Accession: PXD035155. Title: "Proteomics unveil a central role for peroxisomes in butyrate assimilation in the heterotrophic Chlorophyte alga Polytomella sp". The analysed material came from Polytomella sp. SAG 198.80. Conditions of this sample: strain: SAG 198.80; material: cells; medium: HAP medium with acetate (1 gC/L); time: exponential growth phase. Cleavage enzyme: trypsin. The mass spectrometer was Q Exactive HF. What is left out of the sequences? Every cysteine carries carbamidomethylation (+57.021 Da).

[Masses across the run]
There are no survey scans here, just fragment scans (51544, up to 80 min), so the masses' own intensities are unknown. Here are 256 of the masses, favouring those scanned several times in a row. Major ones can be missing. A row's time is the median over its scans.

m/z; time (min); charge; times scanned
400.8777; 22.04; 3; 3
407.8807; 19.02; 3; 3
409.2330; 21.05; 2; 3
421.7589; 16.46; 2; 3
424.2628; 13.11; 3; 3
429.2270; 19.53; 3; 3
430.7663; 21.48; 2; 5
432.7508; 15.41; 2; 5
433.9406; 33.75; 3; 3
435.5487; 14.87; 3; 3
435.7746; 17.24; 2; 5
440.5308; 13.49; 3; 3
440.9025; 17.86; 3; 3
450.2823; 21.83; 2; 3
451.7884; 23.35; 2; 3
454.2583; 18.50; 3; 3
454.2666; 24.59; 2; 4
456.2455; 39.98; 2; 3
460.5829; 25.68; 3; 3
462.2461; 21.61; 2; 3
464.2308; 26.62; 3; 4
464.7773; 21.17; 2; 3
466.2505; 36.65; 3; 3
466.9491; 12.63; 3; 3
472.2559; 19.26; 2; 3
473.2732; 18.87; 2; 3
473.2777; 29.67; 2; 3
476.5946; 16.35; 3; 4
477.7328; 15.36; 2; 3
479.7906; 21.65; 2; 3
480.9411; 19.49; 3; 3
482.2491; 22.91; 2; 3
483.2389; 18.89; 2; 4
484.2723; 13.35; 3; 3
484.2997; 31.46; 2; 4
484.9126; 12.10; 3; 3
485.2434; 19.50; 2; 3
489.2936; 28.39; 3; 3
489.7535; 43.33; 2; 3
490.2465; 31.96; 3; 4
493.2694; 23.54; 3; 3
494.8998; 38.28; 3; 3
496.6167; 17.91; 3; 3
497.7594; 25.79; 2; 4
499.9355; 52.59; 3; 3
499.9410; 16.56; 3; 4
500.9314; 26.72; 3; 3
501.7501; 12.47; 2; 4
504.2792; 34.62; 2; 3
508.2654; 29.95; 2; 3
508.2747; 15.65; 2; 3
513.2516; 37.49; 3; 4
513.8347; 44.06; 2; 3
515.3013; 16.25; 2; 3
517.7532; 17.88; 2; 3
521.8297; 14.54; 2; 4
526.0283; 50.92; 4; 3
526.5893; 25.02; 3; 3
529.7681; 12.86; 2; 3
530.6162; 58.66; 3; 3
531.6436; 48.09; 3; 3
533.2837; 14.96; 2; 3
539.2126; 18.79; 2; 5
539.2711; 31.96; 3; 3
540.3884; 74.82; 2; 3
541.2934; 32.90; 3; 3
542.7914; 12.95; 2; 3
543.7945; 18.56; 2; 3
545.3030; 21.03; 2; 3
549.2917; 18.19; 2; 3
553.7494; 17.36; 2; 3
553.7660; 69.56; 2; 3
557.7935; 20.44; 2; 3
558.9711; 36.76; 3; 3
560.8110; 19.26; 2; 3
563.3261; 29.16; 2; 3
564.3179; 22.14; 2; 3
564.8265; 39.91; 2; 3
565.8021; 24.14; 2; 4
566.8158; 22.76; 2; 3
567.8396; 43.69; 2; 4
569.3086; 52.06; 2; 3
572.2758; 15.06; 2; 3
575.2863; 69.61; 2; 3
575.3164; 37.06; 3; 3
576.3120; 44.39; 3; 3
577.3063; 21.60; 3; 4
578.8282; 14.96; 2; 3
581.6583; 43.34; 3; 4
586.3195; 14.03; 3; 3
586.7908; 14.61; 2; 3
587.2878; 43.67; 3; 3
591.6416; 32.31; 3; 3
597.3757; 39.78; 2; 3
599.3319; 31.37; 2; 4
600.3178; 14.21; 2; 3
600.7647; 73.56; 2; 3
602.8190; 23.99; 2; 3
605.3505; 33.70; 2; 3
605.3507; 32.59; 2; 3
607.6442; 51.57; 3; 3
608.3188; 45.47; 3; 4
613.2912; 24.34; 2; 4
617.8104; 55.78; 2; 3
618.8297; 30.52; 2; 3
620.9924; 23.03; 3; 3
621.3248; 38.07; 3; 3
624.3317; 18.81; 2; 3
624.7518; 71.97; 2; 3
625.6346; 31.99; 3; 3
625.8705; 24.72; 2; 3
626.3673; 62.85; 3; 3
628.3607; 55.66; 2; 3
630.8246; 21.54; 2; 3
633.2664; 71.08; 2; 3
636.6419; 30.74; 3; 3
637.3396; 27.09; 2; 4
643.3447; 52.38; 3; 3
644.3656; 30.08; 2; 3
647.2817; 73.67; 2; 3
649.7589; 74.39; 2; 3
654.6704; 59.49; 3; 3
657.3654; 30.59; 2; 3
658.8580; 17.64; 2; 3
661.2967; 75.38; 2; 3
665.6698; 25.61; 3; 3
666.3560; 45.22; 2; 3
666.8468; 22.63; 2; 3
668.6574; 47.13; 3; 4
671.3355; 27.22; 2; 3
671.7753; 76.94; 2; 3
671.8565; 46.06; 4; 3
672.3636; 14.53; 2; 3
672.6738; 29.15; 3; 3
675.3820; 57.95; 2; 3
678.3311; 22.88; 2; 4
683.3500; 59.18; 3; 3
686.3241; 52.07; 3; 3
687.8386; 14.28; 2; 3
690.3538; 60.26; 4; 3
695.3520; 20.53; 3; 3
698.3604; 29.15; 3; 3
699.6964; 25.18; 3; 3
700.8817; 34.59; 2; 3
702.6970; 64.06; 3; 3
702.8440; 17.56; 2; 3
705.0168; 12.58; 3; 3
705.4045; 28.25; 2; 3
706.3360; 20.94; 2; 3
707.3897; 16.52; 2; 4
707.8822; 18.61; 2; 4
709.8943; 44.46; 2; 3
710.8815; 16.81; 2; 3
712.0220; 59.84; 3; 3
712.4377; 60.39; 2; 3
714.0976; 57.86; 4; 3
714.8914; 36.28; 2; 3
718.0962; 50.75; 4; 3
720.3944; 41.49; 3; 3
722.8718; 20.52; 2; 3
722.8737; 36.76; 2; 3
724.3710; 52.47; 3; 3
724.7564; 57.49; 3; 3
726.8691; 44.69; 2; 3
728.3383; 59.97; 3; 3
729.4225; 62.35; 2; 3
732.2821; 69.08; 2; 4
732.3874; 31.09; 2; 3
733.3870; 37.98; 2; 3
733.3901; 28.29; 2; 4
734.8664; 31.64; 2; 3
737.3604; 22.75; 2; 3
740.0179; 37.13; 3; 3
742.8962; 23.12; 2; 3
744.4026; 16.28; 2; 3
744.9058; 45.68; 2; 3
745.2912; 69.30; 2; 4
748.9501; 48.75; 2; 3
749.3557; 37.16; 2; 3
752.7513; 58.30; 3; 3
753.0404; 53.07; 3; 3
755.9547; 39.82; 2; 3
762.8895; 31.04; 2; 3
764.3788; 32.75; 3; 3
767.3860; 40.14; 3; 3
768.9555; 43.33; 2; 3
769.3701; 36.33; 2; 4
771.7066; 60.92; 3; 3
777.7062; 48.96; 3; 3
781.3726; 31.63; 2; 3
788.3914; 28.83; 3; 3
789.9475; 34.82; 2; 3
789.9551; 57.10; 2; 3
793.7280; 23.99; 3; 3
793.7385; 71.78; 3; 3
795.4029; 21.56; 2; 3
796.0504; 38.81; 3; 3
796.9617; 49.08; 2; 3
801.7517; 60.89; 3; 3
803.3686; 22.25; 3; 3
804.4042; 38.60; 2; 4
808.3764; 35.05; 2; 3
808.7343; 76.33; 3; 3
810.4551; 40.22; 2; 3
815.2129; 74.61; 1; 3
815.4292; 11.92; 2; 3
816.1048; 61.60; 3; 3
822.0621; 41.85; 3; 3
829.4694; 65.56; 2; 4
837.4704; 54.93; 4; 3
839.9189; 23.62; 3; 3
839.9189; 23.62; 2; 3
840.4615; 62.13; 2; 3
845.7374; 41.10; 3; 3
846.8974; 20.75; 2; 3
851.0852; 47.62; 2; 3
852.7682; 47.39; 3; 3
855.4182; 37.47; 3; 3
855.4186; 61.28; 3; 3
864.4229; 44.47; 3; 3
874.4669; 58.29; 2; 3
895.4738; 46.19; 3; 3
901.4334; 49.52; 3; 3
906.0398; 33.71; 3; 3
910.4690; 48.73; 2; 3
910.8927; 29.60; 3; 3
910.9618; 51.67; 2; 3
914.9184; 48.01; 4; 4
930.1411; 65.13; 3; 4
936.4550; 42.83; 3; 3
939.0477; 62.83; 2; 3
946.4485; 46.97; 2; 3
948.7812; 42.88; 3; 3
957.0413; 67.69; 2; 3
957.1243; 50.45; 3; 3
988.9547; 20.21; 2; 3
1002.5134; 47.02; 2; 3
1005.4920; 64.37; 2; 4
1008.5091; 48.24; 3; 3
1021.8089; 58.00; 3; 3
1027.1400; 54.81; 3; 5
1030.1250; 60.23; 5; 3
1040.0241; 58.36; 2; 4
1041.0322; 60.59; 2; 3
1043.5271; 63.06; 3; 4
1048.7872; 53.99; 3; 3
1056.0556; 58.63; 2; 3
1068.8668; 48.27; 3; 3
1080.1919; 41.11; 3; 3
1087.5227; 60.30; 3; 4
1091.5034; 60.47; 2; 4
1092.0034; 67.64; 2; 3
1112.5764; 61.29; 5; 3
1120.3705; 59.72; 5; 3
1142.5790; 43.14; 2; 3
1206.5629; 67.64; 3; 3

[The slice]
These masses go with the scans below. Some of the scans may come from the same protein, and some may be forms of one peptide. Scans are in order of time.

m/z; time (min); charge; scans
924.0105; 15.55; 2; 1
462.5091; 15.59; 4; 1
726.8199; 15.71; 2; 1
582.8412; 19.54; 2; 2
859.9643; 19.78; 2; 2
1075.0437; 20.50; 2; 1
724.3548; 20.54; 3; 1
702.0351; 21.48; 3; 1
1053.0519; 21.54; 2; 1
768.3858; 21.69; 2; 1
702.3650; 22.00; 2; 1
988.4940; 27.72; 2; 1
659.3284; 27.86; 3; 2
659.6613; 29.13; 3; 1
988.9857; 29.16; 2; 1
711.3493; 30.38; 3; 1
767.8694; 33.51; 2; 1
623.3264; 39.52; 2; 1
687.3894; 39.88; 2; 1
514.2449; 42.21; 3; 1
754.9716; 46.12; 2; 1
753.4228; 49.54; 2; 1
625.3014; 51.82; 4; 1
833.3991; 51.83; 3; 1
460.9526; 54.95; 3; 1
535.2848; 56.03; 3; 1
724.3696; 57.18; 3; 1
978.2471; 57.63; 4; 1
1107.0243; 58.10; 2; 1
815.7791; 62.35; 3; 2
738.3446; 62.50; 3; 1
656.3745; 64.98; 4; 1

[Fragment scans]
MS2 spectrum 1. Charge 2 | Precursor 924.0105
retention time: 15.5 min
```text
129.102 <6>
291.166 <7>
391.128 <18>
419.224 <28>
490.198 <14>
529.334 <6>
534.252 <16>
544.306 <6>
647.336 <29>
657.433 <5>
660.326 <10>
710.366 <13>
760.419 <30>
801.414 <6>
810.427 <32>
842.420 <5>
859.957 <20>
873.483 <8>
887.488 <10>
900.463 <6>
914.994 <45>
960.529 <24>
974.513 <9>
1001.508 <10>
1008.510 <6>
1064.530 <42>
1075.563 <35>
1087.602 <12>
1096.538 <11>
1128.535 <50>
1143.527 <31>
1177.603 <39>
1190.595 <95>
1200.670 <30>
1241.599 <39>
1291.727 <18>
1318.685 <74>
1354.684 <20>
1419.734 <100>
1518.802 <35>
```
Ions assigned: y3+ 291.166, y5+ 419.224, y6+ 534.252, y7+ 647.336, y8+ 760.419, y10+ 960.529, y11+ 1075.563, y12+ 1190.595, y13+ 1318.685, y14+ 1419.734, y14++ 710.366, y15+ 1518.802, y16++ 810.427, y17++ 859.957, b5+ 529.334, b6+ 657.433, b8+ 887.488, b9+ 974.513, b10+ 1087.602, b10++ 544.306, b11+ 1200.670, y1-H2O+ 129.102, y16-H2O++ 801.414, precursor-H2O++ 914.994
Sequence: KVTVTKDDSIILDGAGSK (99%)
Source protein: Uncharacterized protein (PPAR00522_LOCUS16354, A0A7S0V829, Polytomella parva)

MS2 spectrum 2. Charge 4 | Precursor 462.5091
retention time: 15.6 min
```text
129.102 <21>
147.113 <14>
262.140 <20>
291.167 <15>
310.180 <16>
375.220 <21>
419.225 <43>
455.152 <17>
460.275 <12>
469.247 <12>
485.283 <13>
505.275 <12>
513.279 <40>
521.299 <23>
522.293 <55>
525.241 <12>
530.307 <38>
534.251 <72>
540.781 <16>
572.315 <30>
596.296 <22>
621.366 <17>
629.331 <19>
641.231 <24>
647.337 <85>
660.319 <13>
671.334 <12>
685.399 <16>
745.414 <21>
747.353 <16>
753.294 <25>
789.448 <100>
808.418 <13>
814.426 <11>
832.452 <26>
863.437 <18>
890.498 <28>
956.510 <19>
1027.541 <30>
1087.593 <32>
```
The same neutral mass as scan 1, at another charge and at about the same time. The peaks in common include scan 1's b10+, y3+, y5+, y6+ and y7+.
Ions assigned: y1+ 147.113, y3+ 291.167, y5+ 419.225, y6+ 534.251, y7+ 647.337, b10+ 1087.593, y1-H2O+ 129.102, y7-H2O+ 629.331, b9-H2O+ 956.510
Sequence: KVTVTKDDSIILDGAGSK (90%)
Source protein: Uncharacterized protein (PPAR00522_LOCUS16354, A0A7S0V829, Polytomella parva)

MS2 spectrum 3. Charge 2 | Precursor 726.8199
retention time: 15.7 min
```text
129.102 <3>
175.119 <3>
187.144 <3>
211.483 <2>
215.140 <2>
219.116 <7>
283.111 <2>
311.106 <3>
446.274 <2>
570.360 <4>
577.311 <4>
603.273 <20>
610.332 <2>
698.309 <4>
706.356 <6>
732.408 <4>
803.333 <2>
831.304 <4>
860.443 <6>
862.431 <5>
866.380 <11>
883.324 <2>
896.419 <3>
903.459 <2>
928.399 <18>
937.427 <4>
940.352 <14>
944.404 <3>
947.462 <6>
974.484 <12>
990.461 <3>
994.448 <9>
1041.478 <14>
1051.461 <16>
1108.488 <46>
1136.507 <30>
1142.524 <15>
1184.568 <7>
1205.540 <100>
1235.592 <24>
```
Ions assigned: y1+ 175.119, y6+ 698.309, y8+ 928.399, y9+ 1041.478, y10+ 1142.524, b2+ 311.106, b10-CH4SO+ 1051.461, a2+ 283.111
Sequence: M[Oxidation]YTLTESGSEYR (90%)
Source protein: proteasome endopeptidase complex (PPAR00522_LOCUS1389, A0A7S0UK46, Polytomella parva)

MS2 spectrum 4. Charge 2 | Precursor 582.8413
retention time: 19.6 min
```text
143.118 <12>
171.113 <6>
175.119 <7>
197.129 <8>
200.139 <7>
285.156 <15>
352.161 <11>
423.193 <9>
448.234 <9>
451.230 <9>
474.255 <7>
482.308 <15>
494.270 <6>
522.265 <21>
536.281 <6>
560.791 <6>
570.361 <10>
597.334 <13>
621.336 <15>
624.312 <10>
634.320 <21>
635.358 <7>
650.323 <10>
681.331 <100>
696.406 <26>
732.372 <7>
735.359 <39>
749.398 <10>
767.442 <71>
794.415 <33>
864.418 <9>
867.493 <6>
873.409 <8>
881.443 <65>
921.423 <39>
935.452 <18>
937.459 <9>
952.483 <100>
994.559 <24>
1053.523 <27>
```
Ions assigned: y4+ 482.308, y5+ 597.334, y6+ 696.406, y7+ 767.442, y9+ 994.559, b2+ 171.113, b3+ 285.156, a2+ 143.118, int VDH 352.161, int VDHV 451.230
Sequence: GINLAVDHVVK (99%)
Source protein: Uncharacterized protein (PPAR00522_LOCUS16354, A0A7S0V829, Polytomella parva)

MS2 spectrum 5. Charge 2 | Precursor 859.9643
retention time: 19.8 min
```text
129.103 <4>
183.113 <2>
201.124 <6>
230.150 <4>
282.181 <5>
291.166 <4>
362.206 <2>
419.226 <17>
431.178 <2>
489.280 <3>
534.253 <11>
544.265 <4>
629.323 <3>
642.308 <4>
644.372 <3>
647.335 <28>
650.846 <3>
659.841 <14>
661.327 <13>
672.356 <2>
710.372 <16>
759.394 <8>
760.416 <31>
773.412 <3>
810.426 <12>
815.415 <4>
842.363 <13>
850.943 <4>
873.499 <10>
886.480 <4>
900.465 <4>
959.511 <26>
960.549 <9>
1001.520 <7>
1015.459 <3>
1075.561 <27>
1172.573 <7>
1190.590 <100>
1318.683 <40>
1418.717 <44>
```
Against scan 1, this peptide measures about 128.09 Da lighter. Recurring here: scan 1's y7+, y8+, y10+, y11+, y12+, y13+, y14++ and y16++. Moved by the same mass: scan 1's b8+ to 759.394 (b7+ here), b10+ to 959.511 (b9+ here).
Ions assigned: y3+ 291.166, y4+ 362.206, y5+ 419.226, y6+ 534.253, y7+ 647.335, y8+ 760.416, y9+ 873.499, y10+ 960.549, y11+ 1075.561, y12+ 1190.590, y13+ 1318.683, y13++ 659.841, y14++ 710.372, y16++ 810.426, b2+ 201.124, b6+ 644.372, b7+ 759.394, b9+ 959.511, b12++ 650.846, y1-H2O+ 129.103, y7-H2O+ 629.323, y12-H2O+ 1172.573, b2-H2O+ 183.113, b3-H2O+ 282.181, precursor-H2O++ 850.943, int TK 230.150, int DDSI 431.178
Sequence: VTVTKDDSIILDGAGSK (99%)
Source protein: Uncharacterized protein (PPAR00522_LOCUS16354, A0A7S0V829, Polytomella parva)

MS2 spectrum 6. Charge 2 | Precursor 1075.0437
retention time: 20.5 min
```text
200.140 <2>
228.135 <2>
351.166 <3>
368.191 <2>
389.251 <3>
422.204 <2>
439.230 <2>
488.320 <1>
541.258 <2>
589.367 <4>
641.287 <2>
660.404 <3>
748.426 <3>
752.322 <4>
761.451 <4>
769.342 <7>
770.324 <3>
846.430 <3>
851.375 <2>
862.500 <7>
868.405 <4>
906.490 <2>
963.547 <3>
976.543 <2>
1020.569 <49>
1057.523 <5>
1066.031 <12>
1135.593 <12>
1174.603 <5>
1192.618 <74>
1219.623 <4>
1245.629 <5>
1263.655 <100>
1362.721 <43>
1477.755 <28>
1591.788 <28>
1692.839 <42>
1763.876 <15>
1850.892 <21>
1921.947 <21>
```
Ions assigned: y3+ 389.251, y4+ 488.320, y5+ 589.367, y6+ 660.404, y7+ 761.451, y8+ 862.500, y9+ 963.547, y10+ 1020.569, y11+ 1135.593, y12+ 1192.618, y13+ 1263.655, y14+ 1362.721, y15+ 1477.755, y16+ 1591.788, y17+ 1692.839, y18+ 1763.876, y20+ 1921.947, b2+ 228.135, y12-H2O+ 1174.603, b4-H2O+ 368.191, b5-H2O+ 439.230, b6-NH3+ 541.258, b8-H2O+ 769.342, b8-NH3+ 770.324, a2+ 200.140, precursor-H2O++ 1066.031
Sequence: QVASATNDVAGDGTTTATVLTR (99%)
Source protein: Uncharacterized protein (PPAR00522_LOCUS16354, A0A7S0V829, Polytomella parva)

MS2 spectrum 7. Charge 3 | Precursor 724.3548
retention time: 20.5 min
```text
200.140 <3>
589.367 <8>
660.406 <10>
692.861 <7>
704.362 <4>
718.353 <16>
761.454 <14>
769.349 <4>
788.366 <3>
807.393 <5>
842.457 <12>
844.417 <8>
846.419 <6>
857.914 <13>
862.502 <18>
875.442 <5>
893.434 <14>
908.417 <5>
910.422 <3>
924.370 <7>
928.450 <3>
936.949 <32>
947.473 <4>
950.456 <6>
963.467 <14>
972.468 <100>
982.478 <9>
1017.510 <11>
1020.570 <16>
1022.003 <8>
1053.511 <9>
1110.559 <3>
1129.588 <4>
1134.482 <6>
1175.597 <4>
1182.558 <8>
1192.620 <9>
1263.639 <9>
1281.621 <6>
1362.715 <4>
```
Compared with scan 6, this peptide measures about 21.97 Da heavier. Recurring here: that scan's y5+, y6+, y7+, y8+, y10+, y12+ and y14+.
Ions assigned: y5+ 589.367, y6+ 660.406, y7+ 761.454, y8+ 862.502, y10+ 1020.570, y12+ 1192.620, y14+ 1362.715, y16++ 807.393, y17++ 857.914, y18++ 893.434, y19++ 936.949, y20++ 972.468, y21++ 1022.003, b9+ 908.417, y12-NH3+ 1175.597, y20-H2O++ 963.467, a2+ 200.140, precursor-H2O+++ 718.353
Sequence: QVASATNDVAGDGTTTATVLTR with a sodium ion in place of a proton (+21.982 Da) (unlocalised) (90%)
Source protein: Uncharacterized protein (PPAR00522_LOCUS16354, A0A7S0V829, Polytomella parva)

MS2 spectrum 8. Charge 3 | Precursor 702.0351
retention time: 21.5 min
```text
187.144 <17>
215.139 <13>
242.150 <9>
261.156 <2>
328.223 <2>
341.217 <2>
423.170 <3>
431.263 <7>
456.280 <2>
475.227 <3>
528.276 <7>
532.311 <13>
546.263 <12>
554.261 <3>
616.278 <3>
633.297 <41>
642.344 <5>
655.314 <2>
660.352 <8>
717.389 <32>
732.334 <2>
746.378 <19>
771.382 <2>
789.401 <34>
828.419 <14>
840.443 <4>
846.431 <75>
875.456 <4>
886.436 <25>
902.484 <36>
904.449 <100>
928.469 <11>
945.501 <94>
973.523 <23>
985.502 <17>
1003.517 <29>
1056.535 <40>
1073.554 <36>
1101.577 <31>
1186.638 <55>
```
Ions assigned: y4+ 475.227, y5+ 546.263, y6+ 633.297, y7+ 746.378, y9+ 904.449, y10+ 1003.517, b6+ 660.352, b7+ 789.401, b8+ 902.484, b9+ 973.523, b10+ 1101.577, y9-H2O+ 886.436, y10-H2O+ 985.502, b6-H2O+ 642.344, b7-H2O+ 771.382
Sequence: KISTTEEIAQVGTISANGER (99%)
Source protein: Uncharacterized protein (PPAR00522_LOCUS16354, A0A7S0V829, Polytomella parva)
Looks chimeric with: TILQVEGQTGLNK [z=2] - b2+ 215.139, y2+ 261.156, b3+ 328.223, y4+ 431.263, b4+ 456.280, y5+ 532.311, y7+ 717.389, y8+ 846.431, y9+ 945.501, y10+ 1073.554, y11+ 1186.638

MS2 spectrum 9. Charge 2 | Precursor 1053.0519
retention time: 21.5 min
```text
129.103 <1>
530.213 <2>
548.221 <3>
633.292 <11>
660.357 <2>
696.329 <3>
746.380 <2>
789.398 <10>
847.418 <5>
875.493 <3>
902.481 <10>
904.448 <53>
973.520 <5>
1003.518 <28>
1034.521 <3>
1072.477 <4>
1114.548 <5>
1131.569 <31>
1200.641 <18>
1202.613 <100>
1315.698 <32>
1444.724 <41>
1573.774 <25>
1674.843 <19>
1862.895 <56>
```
Ions assigned: y6+ 633.292, y7+ 746.380, y8+ 847.418, y9+ 904.448, y10+ 1003.518, y11+ 1131.569, y12+ 1202.613, y13+ 1315.698, y14+ 1444.724, y15+ 1573.774, y16+ 1674.843, y18+ 1862.895, b6+ 660.357, b7+ 789.398, b8+ 902.481, b9+ 973.520, b11+ 1200.641, y11-NH3+ 1114.548
Sequence: KISTTEEIAQVGTISANGER as its M+1 isotope (99%)
Source protein: Uncharacterized protein (PPAR00522_LOCUS16354, A0A7S0V829, Polytomella parva)

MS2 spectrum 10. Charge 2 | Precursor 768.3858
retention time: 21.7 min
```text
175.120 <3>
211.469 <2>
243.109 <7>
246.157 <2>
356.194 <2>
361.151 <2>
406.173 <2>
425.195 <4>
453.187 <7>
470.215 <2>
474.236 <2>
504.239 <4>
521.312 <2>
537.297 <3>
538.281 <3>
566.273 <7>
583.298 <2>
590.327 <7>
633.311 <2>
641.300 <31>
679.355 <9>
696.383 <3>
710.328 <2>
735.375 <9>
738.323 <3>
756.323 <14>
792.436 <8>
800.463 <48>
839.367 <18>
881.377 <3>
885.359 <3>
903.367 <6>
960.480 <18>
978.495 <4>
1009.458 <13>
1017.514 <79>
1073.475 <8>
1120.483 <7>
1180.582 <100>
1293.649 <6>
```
Ions assigned: y1+ 175.120, y6+ 590.327, y8+ 800.463, y10+ 1017.514, y11+ 1180.582, y12+ 1293.649, b3+ 243.109, b4+ 356.194
Sequence: GGQIYGCPIGGTISR (99%)
Source protein: proteasome endopeptidase complex (PPAR00522_LOCUS1389, A0A7S0UK46, Polytomella parva)

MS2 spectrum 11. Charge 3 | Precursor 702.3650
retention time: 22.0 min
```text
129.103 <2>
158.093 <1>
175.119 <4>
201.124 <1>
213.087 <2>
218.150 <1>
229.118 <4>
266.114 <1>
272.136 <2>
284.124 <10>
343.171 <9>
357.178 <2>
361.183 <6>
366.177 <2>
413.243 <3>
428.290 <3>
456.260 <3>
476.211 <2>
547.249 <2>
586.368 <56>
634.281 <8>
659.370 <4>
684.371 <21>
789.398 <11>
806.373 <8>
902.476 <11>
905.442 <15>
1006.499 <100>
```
Compared with scan 8, the neutral mass is about 0.99 Da heavier. Recurring here: scan 8's b7+. Shifted by that mass: scan 8's y4+ to 476.211, y5+ to 547.249, y6+ to 634.281, y9+ to 905.442.
Ions assigned: y1+ 175.119, y3+ 361.183, y4+ 476.211, y5+ 547.249, y6+ 634.281, y9+ 905.442, b7+ 789.398, y1-NH3+ 158.093, y3-H2O+ 343.171, b4-NH3+ 413.243
Sequence: KISTTEEIAQVGTISAN[Deamidated]GER (90%)
Source protein: Uncharacterized protein (PPAR00522_LOCUS16354, A0A7S0V829, Polytomella parva)

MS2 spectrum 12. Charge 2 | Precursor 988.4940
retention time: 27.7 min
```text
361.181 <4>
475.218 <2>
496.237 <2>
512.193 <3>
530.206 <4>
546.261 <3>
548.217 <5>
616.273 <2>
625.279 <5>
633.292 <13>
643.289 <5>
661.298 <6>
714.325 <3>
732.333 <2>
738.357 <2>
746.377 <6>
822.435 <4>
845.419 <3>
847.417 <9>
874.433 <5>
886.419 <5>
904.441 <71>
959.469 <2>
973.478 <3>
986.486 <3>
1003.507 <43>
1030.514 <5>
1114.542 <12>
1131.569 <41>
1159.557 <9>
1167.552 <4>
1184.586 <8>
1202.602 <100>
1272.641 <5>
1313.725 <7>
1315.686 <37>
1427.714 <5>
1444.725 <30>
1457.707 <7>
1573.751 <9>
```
Against scan 8, this peptide measures about 128.11 Da lighter. Recurring here: scan 8's y4+, y5+, y6+, y7+, y9+ and y10+. Shifted by that mass: that scan's b7+ to 661.298 (b6+ here), b9+ to 845.419 (b8+ here), b10+ to 973.478 (b9+ here).
Ions assigned: y3+ 361.181, y4+ 475.218, y5+ 546.261, y6+ 633.292, y7+ 746.377, y8+ 847.417, y9+ 904.441, y10+ 1003.507, y11+ 1131.569, y12+ 1202.602, y13+ 1315.686, y14+ 1444.725, y15+ 1573.751, b6+ 661.298, b8+ 845.419, b9+ 973.478, y6-NH3+ 616.273, y9-H2O+ 886.419, y10-NH3+ 986.486, y11-NH3+ 1114.542, y12-H2O+ 1184.586, y14-NH3+ 1427.714, b6-H2O+ 643.289
Sequence: ISTTEEIAQVGTISANGER (99%)
Source protein: Uncharacterized protein (PPAR00522_LOCUS16354, A0A7S0V829, Polytomella parva)

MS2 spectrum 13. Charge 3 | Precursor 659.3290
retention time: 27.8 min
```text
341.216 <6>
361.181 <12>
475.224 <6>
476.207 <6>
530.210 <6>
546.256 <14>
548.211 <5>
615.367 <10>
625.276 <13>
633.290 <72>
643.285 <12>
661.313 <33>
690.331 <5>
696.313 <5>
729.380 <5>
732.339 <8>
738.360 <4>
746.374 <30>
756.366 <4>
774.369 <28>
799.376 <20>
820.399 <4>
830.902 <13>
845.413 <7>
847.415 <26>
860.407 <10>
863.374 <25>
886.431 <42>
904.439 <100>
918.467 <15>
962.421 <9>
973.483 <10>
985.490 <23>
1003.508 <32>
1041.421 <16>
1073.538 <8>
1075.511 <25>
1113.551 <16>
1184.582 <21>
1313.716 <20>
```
The same neutral mass as scan 12, in a different charge state and at about the same time. Recurring here: that scan's y3+, y4+, y5+, y6+, y7+, y8+, y9+ and y10+.
Ions assigned: y3+ 361.181, y4+ 475.224, y5+ 546.256, y6+ 633.290, y7+ 746.374, y8+ 847.415, y9+ 904.439, y10+ 1003.508, b6+ 661.313, b7+ 774.369, b8+ 845.413, b9+ 973.483, y9-H2O+ 886.431, y10-H2O+ 985.490, y11-H2O+ 1113.551, y12-H2O+ 1184.582, b6-H2O+ 643.285, b7-H2O+ 756.366
Sequence: ISTTEEIAQVGTISANGER (99%)
Source protein: Uncharacterized protein (PPAR00522_LOCUS16354, A0A7S0V829, Polytomella parva)

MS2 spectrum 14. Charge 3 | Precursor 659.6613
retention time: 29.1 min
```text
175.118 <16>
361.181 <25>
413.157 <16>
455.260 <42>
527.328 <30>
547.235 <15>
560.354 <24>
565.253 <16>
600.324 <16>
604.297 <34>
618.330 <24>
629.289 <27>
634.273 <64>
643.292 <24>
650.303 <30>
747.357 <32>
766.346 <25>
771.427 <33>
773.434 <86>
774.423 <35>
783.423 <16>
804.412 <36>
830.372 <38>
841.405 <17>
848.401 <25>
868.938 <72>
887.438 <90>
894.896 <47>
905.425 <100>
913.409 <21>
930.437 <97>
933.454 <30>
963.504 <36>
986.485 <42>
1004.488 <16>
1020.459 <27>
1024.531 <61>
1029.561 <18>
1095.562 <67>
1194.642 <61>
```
Against scan 12, this peptide measures about 0.99 Da heavier. Shared peaks include scan 12's y3+. Shifted by that mass: that scan's y6+ to 634.273, y7+ to 747.357, y8+ to 848.401, y9+ to 905.425, y10+ to 1004.488.
Ions assigned: y1+ 175.118, y3+ 361.181, y5+ 547.235, y6+ 634.273, y7+ 747.357, y8+ 848.401, y9+ 905.425, y10+ 1004.488, y10-H2O+ 986.485, b6-H2O+ 643.292
Sequence: ISTTEEIAQVGTISAN[Deamidated]GER (85%); or something else (15%)
Source protein: Uncharacterized protein (PPAR00522_LOCUS16354, A0A7S0V829, Polytomella parva)

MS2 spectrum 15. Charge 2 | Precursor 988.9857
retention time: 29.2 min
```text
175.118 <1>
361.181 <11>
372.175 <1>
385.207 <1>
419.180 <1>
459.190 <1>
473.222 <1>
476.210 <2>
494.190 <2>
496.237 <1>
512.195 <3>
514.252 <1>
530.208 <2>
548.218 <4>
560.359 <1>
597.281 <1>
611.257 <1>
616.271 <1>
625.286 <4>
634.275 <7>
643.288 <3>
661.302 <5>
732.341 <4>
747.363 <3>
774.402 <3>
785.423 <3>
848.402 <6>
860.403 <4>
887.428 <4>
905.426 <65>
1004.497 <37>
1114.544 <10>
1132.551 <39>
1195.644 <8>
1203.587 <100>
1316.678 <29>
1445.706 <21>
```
The same neutral mass as scan 14, in a different charge state and at about the same time. Recurring here: that scan's y1+, y3+, y6+, y7+, y8+, y9+ and y10+.
Ions assigned: y1+ 175.118, y3+ 361.181, y4+ 476.210, y6+ 634.275, y7+ 747.363, y8+ 848.402, y9+ 905.426, y10+ 1004.497, y11+ 1132.551, y12+ 1203.587, y13+ 1316.678, y14+ 1445.706, b6+ 661.302, y6-H2O+ 616.271, y9-H2O+ 887.428, y11-H2O+ 1114.544, b4-H2O+ 385.207, b5-H2O+ 514.252, b6-H2O+ 643.288, int EEI 372.175, int TEEI 473.222
Sequence: ISTTEEIAQVGTISAN[Deamidated]GER (99%)
Source protein: Uncharacterized protein (PPAR00522_LOCUS16354, A0A7S0V829, Polytomella parva)

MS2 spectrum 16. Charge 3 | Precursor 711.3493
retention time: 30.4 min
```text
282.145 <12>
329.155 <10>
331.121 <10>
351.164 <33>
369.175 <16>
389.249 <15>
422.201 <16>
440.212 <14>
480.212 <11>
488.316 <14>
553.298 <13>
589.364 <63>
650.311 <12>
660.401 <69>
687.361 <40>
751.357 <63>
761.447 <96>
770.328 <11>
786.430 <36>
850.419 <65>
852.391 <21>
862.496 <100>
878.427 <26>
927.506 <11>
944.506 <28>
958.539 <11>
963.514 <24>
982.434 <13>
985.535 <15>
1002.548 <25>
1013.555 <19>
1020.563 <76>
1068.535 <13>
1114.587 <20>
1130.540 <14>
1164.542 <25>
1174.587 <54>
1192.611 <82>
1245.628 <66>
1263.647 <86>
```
Compared with scan 6, this peptide measures about 17.05 Da lighter. Recurring here: that scan's y4+, y5+, y6+, y7+, y8+, y10+, y12+ and y13+.
Ions assigned: y3+ 389.249, y4+ 488.316, y5+ 589.364, y6+ 660.401, y7+ 761.447, y8+ 862.496, y10+ 1020.563, y12+ 1192.611, y13+ 1263.647, b3+ 282.145, b4+ 369.175, b5+ 440.212, b8+ 770.328, y10-H2O+ 1002.548, y13-H2O+ 1245.628, b4-H2O+ 351.164, b5-H2O+ 422.201, int TND 331.121
Sequence: [Gln->pyro-Glu]-QVASATNDVAGDGTTTATVLTR (99%)
Source protein: Uncharacterized protein (PPAR00522_LOCUS16354, A0A7S0V829, Polytomella parva)

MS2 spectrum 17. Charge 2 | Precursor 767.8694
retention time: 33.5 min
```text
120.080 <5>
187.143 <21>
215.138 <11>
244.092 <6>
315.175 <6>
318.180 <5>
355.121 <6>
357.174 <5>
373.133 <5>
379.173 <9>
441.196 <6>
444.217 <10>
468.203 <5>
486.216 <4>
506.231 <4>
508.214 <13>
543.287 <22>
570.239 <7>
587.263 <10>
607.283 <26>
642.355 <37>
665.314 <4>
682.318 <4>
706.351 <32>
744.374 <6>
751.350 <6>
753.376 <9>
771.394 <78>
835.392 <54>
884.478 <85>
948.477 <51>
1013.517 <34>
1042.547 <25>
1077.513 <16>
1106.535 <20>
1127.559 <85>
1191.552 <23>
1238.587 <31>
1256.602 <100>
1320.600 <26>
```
Ions assigned: y3+ 379.173, y4+ 508.214, y5+ 607.283, y6+ 706.351, y7+ 835.392, y8+ 948.477, y9+ 1077.513, y10+ 1191.552, y11+ 1320.600, b2+ 215.138, b5+ 587.263, y3-CH4SO+ 315.175, y4-CH4SO+ 444.217, y5-CH4SO+ 543.287, y6-CH4SO+ 642.355, y7-CH4SO+ 771.394, y8-CH4SO+ 884.478, y9-CH4SO+ 1013.517, y10-CH4SO+ 1127.559, y11-CH4SO+ 1256.602, b4-NH3+ 441.196, b5-NH3+ 570.239, a2+ 187.143, int ENE-H2O 355.121, int LEN 357.174, int ENE 373.133, int LENE 486.216
Sequence: TLENELEVVEGM[Oxidation]R (99%)
Source protein: Uncharacterized protein (PPAR00522_LOCUS16354, A0A7S0V829, Polytomella parva)

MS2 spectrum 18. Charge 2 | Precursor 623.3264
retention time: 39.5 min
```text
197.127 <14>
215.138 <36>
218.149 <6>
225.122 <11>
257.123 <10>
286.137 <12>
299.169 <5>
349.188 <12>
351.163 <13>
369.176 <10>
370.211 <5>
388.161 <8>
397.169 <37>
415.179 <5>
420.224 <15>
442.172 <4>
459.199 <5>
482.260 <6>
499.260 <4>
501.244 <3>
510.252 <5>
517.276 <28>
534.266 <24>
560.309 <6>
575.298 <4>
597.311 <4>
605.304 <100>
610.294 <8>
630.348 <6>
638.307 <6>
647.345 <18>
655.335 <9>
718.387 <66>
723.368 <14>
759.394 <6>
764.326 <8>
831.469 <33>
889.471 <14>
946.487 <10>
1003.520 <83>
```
Ions assigned: y2+ 218.149, y3+ 349.188, y4+ 420.224, y5+ 534.266, y6+ 605.304, y7+ 718.387, y8+ 831.469, y9+ 946.487, y10+ 1003.520, b4+ 415.179, b2-H2O+ 225.122, b4-H2O+ 397.169, b5-H2O+ 510.252, a2+ 215.138, int ANA 257.123, int IGD 286.137, int IAN 299.169, int ANAM 388.161
Sequence: EIGDLIANAMAK (99%)
Source protein: Uncharacterized protein (PPAR00522_LOCUS16354, A0A7S0V829, Polytomella parva)

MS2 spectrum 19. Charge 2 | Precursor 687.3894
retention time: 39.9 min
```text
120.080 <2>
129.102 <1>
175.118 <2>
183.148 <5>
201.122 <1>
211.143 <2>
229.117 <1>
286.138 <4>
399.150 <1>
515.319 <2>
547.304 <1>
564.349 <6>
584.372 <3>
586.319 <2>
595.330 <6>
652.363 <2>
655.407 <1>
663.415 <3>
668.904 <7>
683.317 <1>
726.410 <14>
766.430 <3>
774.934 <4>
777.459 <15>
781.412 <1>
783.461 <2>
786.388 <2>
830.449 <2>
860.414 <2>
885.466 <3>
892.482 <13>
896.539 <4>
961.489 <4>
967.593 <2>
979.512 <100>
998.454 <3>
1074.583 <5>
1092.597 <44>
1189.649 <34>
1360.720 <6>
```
Ions assigned: y1+ 175.118, y4+ 564.349, y5+ 663.415, y6+ 777.459, y7+ 892.482, y8+ 979.512, y9+ 1092.597, y10+ 1189.649, y10++ 595.330, y9-H2O+ 1074.583, y10-H2O++ 586.319, int PL-CO 183.148, int LS 201.122, int PL 211.143
Sequence: IAPLSDNVYLLR (99%)
Source protein: proteasome endopeptidase complex (PPAR00522_LOCUS1389, A0A7S0UK46, Polytomella parva)

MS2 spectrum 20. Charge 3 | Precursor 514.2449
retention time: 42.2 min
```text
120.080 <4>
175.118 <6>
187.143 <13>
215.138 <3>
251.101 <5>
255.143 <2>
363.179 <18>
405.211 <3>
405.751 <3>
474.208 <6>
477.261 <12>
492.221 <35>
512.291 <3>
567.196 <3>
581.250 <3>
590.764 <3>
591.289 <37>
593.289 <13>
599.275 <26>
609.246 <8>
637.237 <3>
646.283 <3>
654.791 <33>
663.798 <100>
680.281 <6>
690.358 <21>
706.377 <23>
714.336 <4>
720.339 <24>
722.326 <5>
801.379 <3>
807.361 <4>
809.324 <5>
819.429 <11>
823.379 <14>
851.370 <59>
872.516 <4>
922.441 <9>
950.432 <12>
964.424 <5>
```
Ions assigned: y1+ 175.118, y3+ 363.179, y4+ 492.221, y5+ 591.289, y6+ 690.358, y10++ 599.275, y11++ 663.798, y12++ 720.339, b2+ 215.138, b5+ 609.246, b6+ 722.326, b7+ 851.370, b8+ 950.432, y4-H2O+ 474.208, y10-NH3++ 590.764, y11-H2O++ 654.791, a2+ 187.143, a5+ 581.250, a7+ 823.379, a8+ 922.441
Sequence: TLENELEVVEGMR with a sodium ion in place of a proton (+21.982 Da); the site is not settled (90%)
Source protein: Uncharacterized protein (PPAR00522_LOCUS16354, A0A7S0V829, Polytomella parva)

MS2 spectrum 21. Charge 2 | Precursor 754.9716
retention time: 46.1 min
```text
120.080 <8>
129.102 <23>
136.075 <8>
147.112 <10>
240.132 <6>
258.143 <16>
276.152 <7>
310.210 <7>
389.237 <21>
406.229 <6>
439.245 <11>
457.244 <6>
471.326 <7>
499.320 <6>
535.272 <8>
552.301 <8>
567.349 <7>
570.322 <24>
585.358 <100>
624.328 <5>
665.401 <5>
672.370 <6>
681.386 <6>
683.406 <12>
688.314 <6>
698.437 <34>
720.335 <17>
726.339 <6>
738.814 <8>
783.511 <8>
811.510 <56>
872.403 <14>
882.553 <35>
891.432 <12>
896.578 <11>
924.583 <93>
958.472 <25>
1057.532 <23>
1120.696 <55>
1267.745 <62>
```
Ions assigned: y1+ 147.112, y2+ 276.152, y3+ 389.237, y5+ 585.358, y6+ 698.437, y8+ 882.553, y12+ 1267.745, b5+ 499.320, b8+ 811.510, b9+ 924.583, b11+ 1120.696, y1-H2O+ 129.102, y2-H2O+ 258.143, y5-H2O+ 567.349, b7-NH3+ 681.386, a5+ 471.326, int LPV 310.210
Sequence: KISGLQALLPVLEK (99%)
Source protein: Uncharacterized protein (PPAR00522_LOCUS16354, A0A7S0V829, Polytomella parva)

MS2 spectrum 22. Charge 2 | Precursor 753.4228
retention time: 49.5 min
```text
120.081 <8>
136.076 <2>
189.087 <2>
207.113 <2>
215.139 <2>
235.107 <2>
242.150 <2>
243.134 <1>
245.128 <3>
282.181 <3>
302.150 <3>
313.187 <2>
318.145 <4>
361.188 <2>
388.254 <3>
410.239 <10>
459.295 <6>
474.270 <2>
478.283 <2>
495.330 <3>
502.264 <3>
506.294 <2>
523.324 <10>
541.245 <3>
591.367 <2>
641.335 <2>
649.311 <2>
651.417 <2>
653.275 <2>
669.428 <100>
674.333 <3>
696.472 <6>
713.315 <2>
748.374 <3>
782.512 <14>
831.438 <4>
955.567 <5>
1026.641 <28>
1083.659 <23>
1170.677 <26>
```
Ions assigned: y3+ 388.254, y4+ 459.295, y6+ 669.428, y7+ 782.512, y9+ 1026.641, y10+ 1083.659, y11+ 1170.677, b2+ 189.087, b3-H2O+ 318.145, int SF-CO 207.113, int SF 235.107, int QL 242.150, int PF 245.128, int PLA 282.181, int GPF 302.150, int LAQ 313.187, int PLAQ 410.239, int PLAQL 523.324, immonium F 120.081
Sequence: TSFSGPFIPLAQLK (99%)
Source protein: Uncharacterized protein (PPAR00522_LOCUS21329, A0A7S0VPK2, Polytomella parva)

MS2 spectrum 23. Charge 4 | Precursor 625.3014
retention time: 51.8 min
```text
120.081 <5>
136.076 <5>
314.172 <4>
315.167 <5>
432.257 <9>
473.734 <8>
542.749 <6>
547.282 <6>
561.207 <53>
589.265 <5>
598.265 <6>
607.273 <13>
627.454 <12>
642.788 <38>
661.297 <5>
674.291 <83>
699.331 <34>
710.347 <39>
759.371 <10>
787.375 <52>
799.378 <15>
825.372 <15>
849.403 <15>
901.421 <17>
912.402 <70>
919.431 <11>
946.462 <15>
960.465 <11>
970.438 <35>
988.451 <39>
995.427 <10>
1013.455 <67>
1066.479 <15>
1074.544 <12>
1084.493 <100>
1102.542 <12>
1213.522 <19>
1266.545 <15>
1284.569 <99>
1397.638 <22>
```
Ions assigned: y3+ 432.257, y4+ 547.282, y5+ 710.347, y6+ 825.372, y7+ 912.402, y8+ 1013.455, y9+ 1084.493, y9++ 542.749, y10+ 1213.522, y10++ 607.273, y11+ 1284.569, y11++ 642.788, y12+ 1397.638, y12++ 699.331, y14++ 799.378, b4+ 561.207, b5+ 674.291, b6+ 787.375, b7+ 901.421, b8+ 988.451, y9-H2O+ 1066.479, y10-H2O++ 598.265, y11-H2O+ 1266.545, b8-H2O+ 970.438, int IAE 314.172, int LNS 315.167, immonium Y 136.076
Sequence: ERCDLLNSIIAEATSDYDREK (98%)
Source protein: Uncharacterized protein (PPAR00522_LOCUS16354, A0A7S0V829, Polytomella parva)

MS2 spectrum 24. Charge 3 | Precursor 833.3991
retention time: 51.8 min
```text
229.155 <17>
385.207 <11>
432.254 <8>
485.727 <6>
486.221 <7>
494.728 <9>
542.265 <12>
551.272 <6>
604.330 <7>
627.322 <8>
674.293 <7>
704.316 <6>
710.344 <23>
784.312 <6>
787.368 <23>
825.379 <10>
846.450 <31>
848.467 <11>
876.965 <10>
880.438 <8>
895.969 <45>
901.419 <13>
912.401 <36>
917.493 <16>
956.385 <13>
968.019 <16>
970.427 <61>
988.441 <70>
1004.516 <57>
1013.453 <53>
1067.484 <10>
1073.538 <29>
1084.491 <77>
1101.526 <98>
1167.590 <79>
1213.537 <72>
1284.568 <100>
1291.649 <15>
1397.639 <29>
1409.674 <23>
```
The same neutral mass as scan 23, at another charge and at about the same time. Recurring here: that scan's y5+, y6+, y7+, y8+, y9+, y10+, y11+ and y12+.
Ions assigned: y3+ 432.254, y5+ 710.344, y6+ 825.379, y7+ 912.401, y8+ 1013.453, y9+ 1084.491, y10+ 1213.537, y11+ 1284.568, y12+ 1397.639, b5+ 674.293, b6+ 787.368, b7+ 901.419, b8+ 988.441, b8++ 494.728, b9+ 1101.526, b9++ 551.272, y9-NH3+ 1067.484, b8-H2O+ 970.427, b8-H2O++ 485.727, b8-NH3++ 486.221, b9-H2O++ 542.265, a9+ 1073.538
Sequence: ERCDLLNSIIAEATSDYDREK (99%)
Source protein: Uncharacterized protein (PPAR00522_LOCUS16354, A0A7S0V829, Polytomella parva)
Looks chimeric with: AAIELYSALESAVEAK [z=2] - b4+ 385.207, y6+ 604.330, y8+ 846.450, y9+ 917.493, y11+ 1167.590

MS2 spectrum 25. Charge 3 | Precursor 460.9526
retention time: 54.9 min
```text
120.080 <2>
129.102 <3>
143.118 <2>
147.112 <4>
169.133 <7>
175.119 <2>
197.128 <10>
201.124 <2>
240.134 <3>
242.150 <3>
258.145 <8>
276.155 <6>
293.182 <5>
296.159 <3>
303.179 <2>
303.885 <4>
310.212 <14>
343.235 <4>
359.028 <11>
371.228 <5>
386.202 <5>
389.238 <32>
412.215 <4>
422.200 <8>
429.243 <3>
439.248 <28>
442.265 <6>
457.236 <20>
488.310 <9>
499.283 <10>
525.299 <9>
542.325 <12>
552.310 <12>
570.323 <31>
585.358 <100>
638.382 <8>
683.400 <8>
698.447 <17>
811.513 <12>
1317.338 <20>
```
Relative to scan 21, the neutral mass is about 128.09 Da lighter. The peaks in common include that scan's y1+, y2+, y3+, y5+ and y6+. Shifted by that mass: that scan's b5+ to 371.228 (b4+ here).
Ions assigned: y1+ 147.112, y2+ 276.155, y3+ 389.238, y4+ 488.310, y5+ 585.358, y5++ 293.182, y6+ 698.447, y7+ 811.513, b2+ 201.124, b3+ 258.145, b4+ 371.228, b5+ 499.283, b6+ 570.323, b7+ 683.400, y1-H2O+ 129.102, b3-H2O+ 240.134, b6-H2O+ 552.310, a4+ 343.235, a6+ 542.325, int PV-CO 169.133, int PV 197.128, int LQ 242.150, int LPV 310.212, int SGLQ 386.202
Sequence: ISGLQALLPVLEK (99%)
Source protein: Uncharacterized protein (PPAR00522_LOCUS16354, A0A7S0V829, Polytomella parva)

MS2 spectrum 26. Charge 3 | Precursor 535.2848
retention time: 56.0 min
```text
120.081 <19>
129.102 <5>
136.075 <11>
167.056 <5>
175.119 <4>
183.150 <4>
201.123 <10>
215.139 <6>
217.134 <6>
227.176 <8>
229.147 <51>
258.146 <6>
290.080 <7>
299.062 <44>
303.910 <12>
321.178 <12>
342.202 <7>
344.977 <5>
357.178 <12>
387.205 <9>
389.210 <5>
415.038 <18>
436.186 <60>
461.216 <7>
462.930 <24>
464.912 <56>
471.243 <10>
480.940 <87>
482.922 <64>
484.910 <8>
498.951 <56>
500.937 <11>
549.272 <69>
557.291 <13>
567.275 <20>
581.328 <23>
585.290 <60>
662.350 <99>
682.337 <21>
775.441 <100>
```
Ions assigned: y3+ 436.186, y4+ 549.272, y5+ 662.350, y6+ 775.441, b3+ 342.202, b4+ 471.243, b5+ 585.290, b6+ 682.337, y1-H2O+ 129.102, y2-H2O+ 258.146, b5-H2O+ 567.275, a2+ 201.123, a5+ 557.291, int IL 227.176, int CE 290.080, int LEN 357.178, int LLC 387.205, immonium F 120.081
Sequence: VELENPFILLCEK (99%)
Source protein: Uncharacterized protein (PPAR00522_LOCUS16354, A0A7S0V829, Polytomella parva)

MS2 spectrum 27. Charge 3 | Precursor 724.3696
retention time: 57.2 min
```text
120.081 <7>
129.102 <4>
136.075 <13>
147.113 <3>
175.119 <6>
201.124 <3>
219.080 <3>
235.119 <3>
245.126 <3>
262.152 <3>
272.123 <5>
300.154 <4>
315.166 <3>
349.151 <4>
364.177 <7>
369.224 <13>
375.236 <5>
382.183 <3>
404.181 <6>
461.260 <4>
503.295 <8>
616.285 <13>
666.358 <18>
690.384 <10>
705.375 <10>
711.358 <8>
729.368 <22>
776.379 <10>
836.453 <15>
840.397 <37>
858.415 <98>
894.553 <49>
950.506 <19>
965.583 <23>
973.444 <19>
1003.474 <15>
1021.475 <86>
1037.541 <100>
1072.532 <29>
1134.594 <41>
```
Ions assigned: y1+ 175.119, y2+ 262.152, y3+ 375.236, y4+ 503.295, y5+ 666.358, y7+ 836.453, y8+ 950.506, y9+ 1037.541, b2+ 235.119, b3+ 382.183, b5+ 616.285, b6+ 729.368, b7+ 858.415, b8+ 1021.475, y2-NH3+ 245.126, y6-H2O+ 705.375, b3-H2O+ 364.177, b6-H2O+ 711.358, b7-H2O+ 840.397, b8-H2O+ 1003.474, int LS 201.124, int LSN 315.166, int GYQ 349.151, immonium F 120.081, immonium Y 136.075
Sequence: HPFAYIEYLSNLGYQISR (99%)
Source protein: Uncharacterized protein (PPAR00522_LOCUS21329, A0A7S0VPK2, Polytomella parva)

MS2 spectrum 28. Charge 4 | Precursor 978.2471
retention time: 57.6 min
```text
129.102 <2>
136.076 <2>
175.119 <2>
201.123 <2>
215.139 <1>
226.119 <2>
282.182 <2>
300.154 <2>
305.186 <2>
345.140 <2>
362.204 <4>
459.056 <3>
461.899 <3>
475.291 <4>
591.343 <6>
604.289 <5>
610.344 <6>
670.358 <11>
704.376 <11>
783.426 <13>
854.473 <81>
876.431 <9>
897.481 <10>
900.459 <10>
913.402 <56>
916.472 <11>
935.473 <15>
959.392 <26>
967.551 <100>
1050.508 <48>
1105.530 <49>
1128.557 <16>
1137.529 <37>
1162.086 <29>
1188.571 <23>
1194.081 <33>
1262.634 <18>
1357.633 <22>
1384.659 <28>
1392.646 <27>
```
Ions assigned: y3+ 305.186, y4+ 362.204, y5+ 475.291, y20++ 1137.529, y21++ 1194.081, b6+ 670.358, b7+ 783.426, b8+ 854.473, b9+ 967.551, b11++ 591.343, y1-H2O+ 129.102, y2-NH3+ 201.123, y9-CH4SO+ 916.472, y20-CH4SO++ 1105.530, y21-CH4SO++ 1162.086, b14-NH3++ 704.376, int LT 215.139, int DIA 300.154, int TGGE 345.140
Sequence: KANLQDIAILTGGEVISEELGFKM[Oxidation]ENLEM[Oxidation]TQLGSAK (90%)
Source protein: Uncharacterized protein (PPAR00522_LOCUS16354, A0A7S0V829, Polytomella parva)

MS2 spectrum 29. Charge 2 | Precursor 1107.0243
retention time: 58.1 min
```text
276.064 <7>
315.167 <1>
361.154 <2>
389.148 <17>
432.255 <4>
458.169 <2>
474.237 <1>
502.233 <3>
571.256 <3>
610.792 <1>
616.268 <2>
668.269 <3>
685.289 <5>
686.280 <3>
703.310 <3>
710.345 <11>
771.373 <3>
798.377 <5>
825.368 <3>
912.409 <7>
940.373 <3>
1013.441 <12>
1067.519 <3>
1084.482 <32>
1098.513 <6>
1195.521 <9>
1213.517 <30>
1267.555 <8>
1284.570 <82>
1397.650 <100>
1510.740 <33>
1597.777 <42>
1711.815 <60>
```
Against scan 24, this peptide measures about 285.14 Da lighter. Recurring here: that scan's y5+, y6+, y7+, y8+, y9+, y10+, y11+ and y12+. Shifted by that mass: scan 24's b5+ to 389.148 (b3+ here), b6+ to 502.233 (b4+ here), b7+ to 616.268 (b5+ here), b8+ to 703.310 (b6+ here).
Ions assigned: y3+ 432.255, y5+ 710.345, y6+ 825.368, y7+ 912.409, y8+ 1013.441, y9+ 1084.482, y10+ 1213.517, y11+ 1284.570, y12+ 1397.650, y13+ 1510.740, y14+ 1597.777, y15+ 1711.815, b2+ 276.064, b3+ 389.148, b4+ 502.233, b5+ 616.268, b6+ 703.310, y10-H2O+ 1195.521, y11-NH3+ 1267.555, b6-H2O+ 685.289, b6-NH3+ 686.280, b7-H2O+ 798.377, a3+ 361.154, a4+ 474.237, precursor-NH3++ 1098.513, int LNS 315.167
Sequence: CDLLNSIIAEATSDYDREK (99%)
Source protein: Uncharacterized protein (PPAR00522_LOCUS16354, A0A7S0V829, Polytomella parva)

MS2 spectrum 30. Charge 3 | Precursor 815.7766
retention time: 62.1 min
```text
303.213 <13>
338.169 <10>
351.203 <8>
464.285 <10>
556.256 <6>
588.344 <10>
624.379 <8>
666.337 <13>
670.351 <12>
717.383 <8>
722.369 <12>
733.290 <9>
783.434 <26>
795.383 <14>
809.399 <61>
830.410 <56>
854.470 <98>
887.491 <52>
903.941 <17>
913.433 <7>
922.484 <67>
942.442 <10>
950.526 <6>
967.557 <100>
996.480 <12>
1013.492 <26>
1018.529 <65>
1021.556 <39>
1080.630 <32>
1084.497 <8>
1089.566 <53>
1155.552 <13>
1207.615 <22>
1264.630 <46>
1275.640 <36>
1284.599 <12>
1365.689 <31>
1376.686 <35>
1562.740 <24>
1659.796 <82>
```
Against scan 28, this peptide measures about 1464.65 Da lighter. Shared peaks include scan 28's b6+, b7+, b8+ and b9+.
Ions assigned: y3+ 351.203, y4+ 464.285, y6+ 722.369, y7+ 809.399, y8+ 922.484, y9+ 1021.556, y11+ 1207.615, y12+ 1264.630, y13+ 1365.689, b6+ 670.351, b7+ 783.434, b8+ 854.470, b9+ 967.557, b10+ 1080.630, b9-NH3+ 950.526
Sequence: KANLQDIAILTGGEVISEELGFK (99%)
Source protein: Uncharacterized protein (PPAR00522_LOCUS16354, A0A7S0V829, Polytomella parva)

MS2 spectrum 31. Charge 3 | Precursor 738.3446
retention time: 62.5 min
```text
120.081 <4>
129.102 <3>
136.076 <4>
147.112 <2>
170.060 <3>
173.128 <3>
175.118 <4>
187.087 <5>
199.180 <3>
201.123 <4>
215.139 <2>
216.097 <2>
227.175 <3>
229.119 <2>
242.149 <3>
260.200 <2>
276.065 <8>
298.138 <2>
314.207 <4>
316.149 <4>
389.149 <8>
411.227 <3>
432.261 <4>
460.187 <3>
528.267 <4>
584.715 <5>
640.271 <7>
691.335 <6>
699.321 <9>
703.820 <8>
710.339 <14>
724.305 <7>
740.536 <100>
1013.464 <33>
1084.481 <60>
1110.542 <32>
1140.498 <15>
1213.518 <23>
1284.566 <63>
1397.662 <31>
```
The same neutral mass as scan 29, in a different charge state, but 4 min later. Shared peaks include that scan's b3+, y3+, y5+, y8+, y9+, y10+, y11+ and y12+.
Ions assigned: y1+ 147.112, y3+ 432.261, y5+ 710.339, y8+ 1013.464, y9+ 1084.481, y10+ 1213.518, y11+ 1284.566, y12+ 1397.662, y12++ 699.321, b2+ 276.065, b3+ 389.149, y1-H2O+ 129.102, int SI-CO 173.128, int LL-CO 199.180, int SI 201.123, int LL 227.175, int DL 229.119, int SII 314.207, immonium Y 136.076
Sequence: CDLLNSIIAEATSDYDREK (99%)
Source protein: Uncharacterized protein (PPAR00522_LOCUS16354, A0A7S0V829, Polytomella parva)

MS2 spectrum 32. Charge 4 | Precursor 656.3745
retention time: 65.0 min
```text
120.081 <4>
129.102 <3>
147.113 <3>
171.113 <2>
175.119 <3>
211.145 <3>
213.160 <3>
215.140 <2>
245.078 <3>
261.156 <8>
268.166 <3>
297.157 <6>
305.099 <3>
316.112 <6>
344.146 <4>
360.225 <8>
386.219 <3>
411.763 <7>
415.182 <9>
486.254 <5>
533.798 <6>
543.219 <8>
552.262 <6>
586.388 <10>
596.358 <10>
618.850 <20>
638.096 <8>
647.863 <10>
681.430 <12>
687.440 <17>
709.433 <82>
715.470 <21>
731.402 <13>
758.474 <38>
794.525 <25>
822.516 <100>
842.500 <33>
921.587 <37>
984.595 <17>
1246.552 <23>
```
Ions assigned: y1+ 147.113, y2+ 261.156, y3+ 360.225, y5+ 586.388, y6+ 687.440, y7+ 758.474, b3+ 386.219, b5+ 596.358, b6+ 709.433, b7+ 822.516, b7++ 411.763, b8+ 921.587, b11++ 618.850, y1-H2O+ 129.102, a7+ 794.525, int VA 171.113, int PL 211.145, int IV 213.160, int TL 215.140, int ED 245.078, int AED 316.112, int EDV 344.146, int VAED 415.182
Sequence: TQRPLLIVAEDVESEALATLIVNK (99%)
Source protein: Uncharacterized protein (PPAR00522_LOCUS16354, A0A7S0V829, Polytomella parva)

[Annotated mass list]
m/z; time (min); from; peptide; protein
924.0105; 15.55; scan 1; KVTVTKDDSIILDGAGSK; Uncharacterized protein (A0A7S0V829)
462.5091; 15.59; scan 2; KVTVTKDDSIILDGAGSK; Uncharacterized protein (A0A7S0V829)
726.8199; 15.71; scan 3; M[Oxidation]YTLTESGSEYR; proteasome endopeptidase complex (A0A7S0UK46)
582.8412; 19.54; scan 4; GINLAVDHVVK; Uncharacterized protein (A0A7S0V829)
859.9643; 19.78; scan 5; VTVTKDDSIILDGAGSK; Uncharacterized protein (A0A7S0V829)
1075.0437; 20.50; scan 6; QVASATNDVAGDGTTTATVLTR; Uncharacterized protein (A0A7S0V829)
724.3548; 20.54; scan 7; QVASATNDVAGDGTTTATVLTR with a sodium ion in place of a proton (+21.982 Da); the site is not settled; Uncharacterized protein (A0A7S0V829)
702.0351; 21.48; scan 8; KISTTEEIAQVGTISANGER; Uncharacterized protein (A0A7S0V829)
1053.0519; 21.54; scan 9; KISTTEEIAQVGTISANGER as its M+1 isotope; Uncharacterized protein (A0A7S0V829)
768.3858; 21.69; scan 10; GGQIYGCPIGGTISR; proteasome endopeptidase complex (A0A7S0UK46)
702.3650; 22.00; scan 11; KISTTEEIAQVGTISAN[Deamidated]GER; Uncharacterized protein (A0A7S0V829)
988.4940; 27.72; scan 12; ISTTEEIAQVGTISANGER; Uncharacterized protein (A0A7S0V829)
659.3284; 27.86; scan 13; ISTTEEIAQVGTISANGER; Uncharacterized protein (A0A7S0V829)
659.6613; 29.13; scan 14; ISTTEEIAQVGTISAN[Deamidated]GER; Uncharacterized protein (A0A7S0V829)
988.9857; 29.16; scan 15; ISTTEEIAQVGTISAN[Deamidated]GER; Uncharacterized protein (A0A7S0V829)
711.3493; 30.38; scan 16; [Gln->pyro-Glu]-QVASATNDVAGDGTTTATVLTR; Uncharacterized protein (A0A7S0V829)
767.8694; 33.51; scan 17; TLENELEVVEGM[Oxidation]R; Uncharacterized protein (A0A7S0V829)
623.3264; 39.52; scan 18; EIGDLIANAMAK; Uncharacterized protein (A0A7S0V829)
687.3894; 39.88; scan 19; IAPLSDNVYLLR; proteasome endopeptidase complex (A0A7S0UK46)
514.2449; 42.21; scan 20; TLENELEVVEGMR with a sodium ion in place of a proton (+21.982 Da); the site is not settled; Uncharacterized protein (A0A7S0V829)
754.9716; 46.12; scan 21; KISGLQALLPVLEK; Uncharacterized protein (A0A7S0V829)
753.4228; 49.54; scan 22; TSFSGPFIPLAQLK; Uncharacterized protein (A0A7S0VPK2)
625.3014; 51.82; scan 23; ERCDLLNSIIAEATSDYDREK; Uncharacterized protein (A0A7S0V829)
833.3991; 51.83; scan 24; ERCDLLNSIIAEATSDYDREK; Uncharacterized protein (A0A7S0V829)
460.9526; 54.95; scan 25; ISGLQALLPVLEK; Uncharacterized protein (A0A7S0V829)
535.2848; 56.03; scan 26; VELENPFILLCEK; Uncharacterized protein (A0A7S0V829)
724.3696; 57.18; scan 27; HPFAYIEYLSNLGYQISR; Uncharacterized protein (A0A7S0VPK2)
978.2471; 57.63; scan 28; KANLQDIAILTGGEVISEELGFKM[Oxidation]ENLEM[Oxidation]TQLGSAK; Uncharacterized protein (A0A7S0V829)
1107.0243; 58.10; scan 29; CDLLNSIIAEATSDYDREK; Uncharacterized protein (A0A7S0V829)
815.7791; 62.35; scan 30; KANLQDIAILTGGEVISEELGFK; Uncharacterized protein (A0A7S0V829)
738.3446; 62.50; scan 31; CDLLNSIIAEATSDYDREK; Uncharacterized protein (A0A7S0V829)
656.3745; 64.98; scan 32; TQRPLLIVAEDVESEALATLIVNK; Uncharacterized protein (A0A7S0V829)

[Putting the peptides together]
- Scans 1, 2, 4, 5, 6, 7, 8, 9, 11, 12, 13, 14, 15, 16, 17, 18, 20, 21, 23, 24, 25, 26, 28, 29, 30, 31 and 32: 16 peptides of Uncharacterized protein (PPAR00522_LOCUS16354, A0A7S0V829, Polytomella parva). These scans cover residues 103-124, 146-156, 164-195, 209-221, 240-266, 270-293, 313-366 and 371-391 of its 409 residues.
- Scans 3, 10 and 19: 3 peptides of proteasome endopeptidase complex (PPAR00522_LOCUS1389, A0A7S0UK46, Polytomella parva). These scans cover residues 48-59, 122-136 and 190-201 of its 227 residues.
- Scans 22 and 27: 2 peptides of Uncharacterized protein (PPAR00522_LOCUS21329, A0A7S0VPK2, Polytomella parva). These scans cover residues 41-72 of its 113 residues.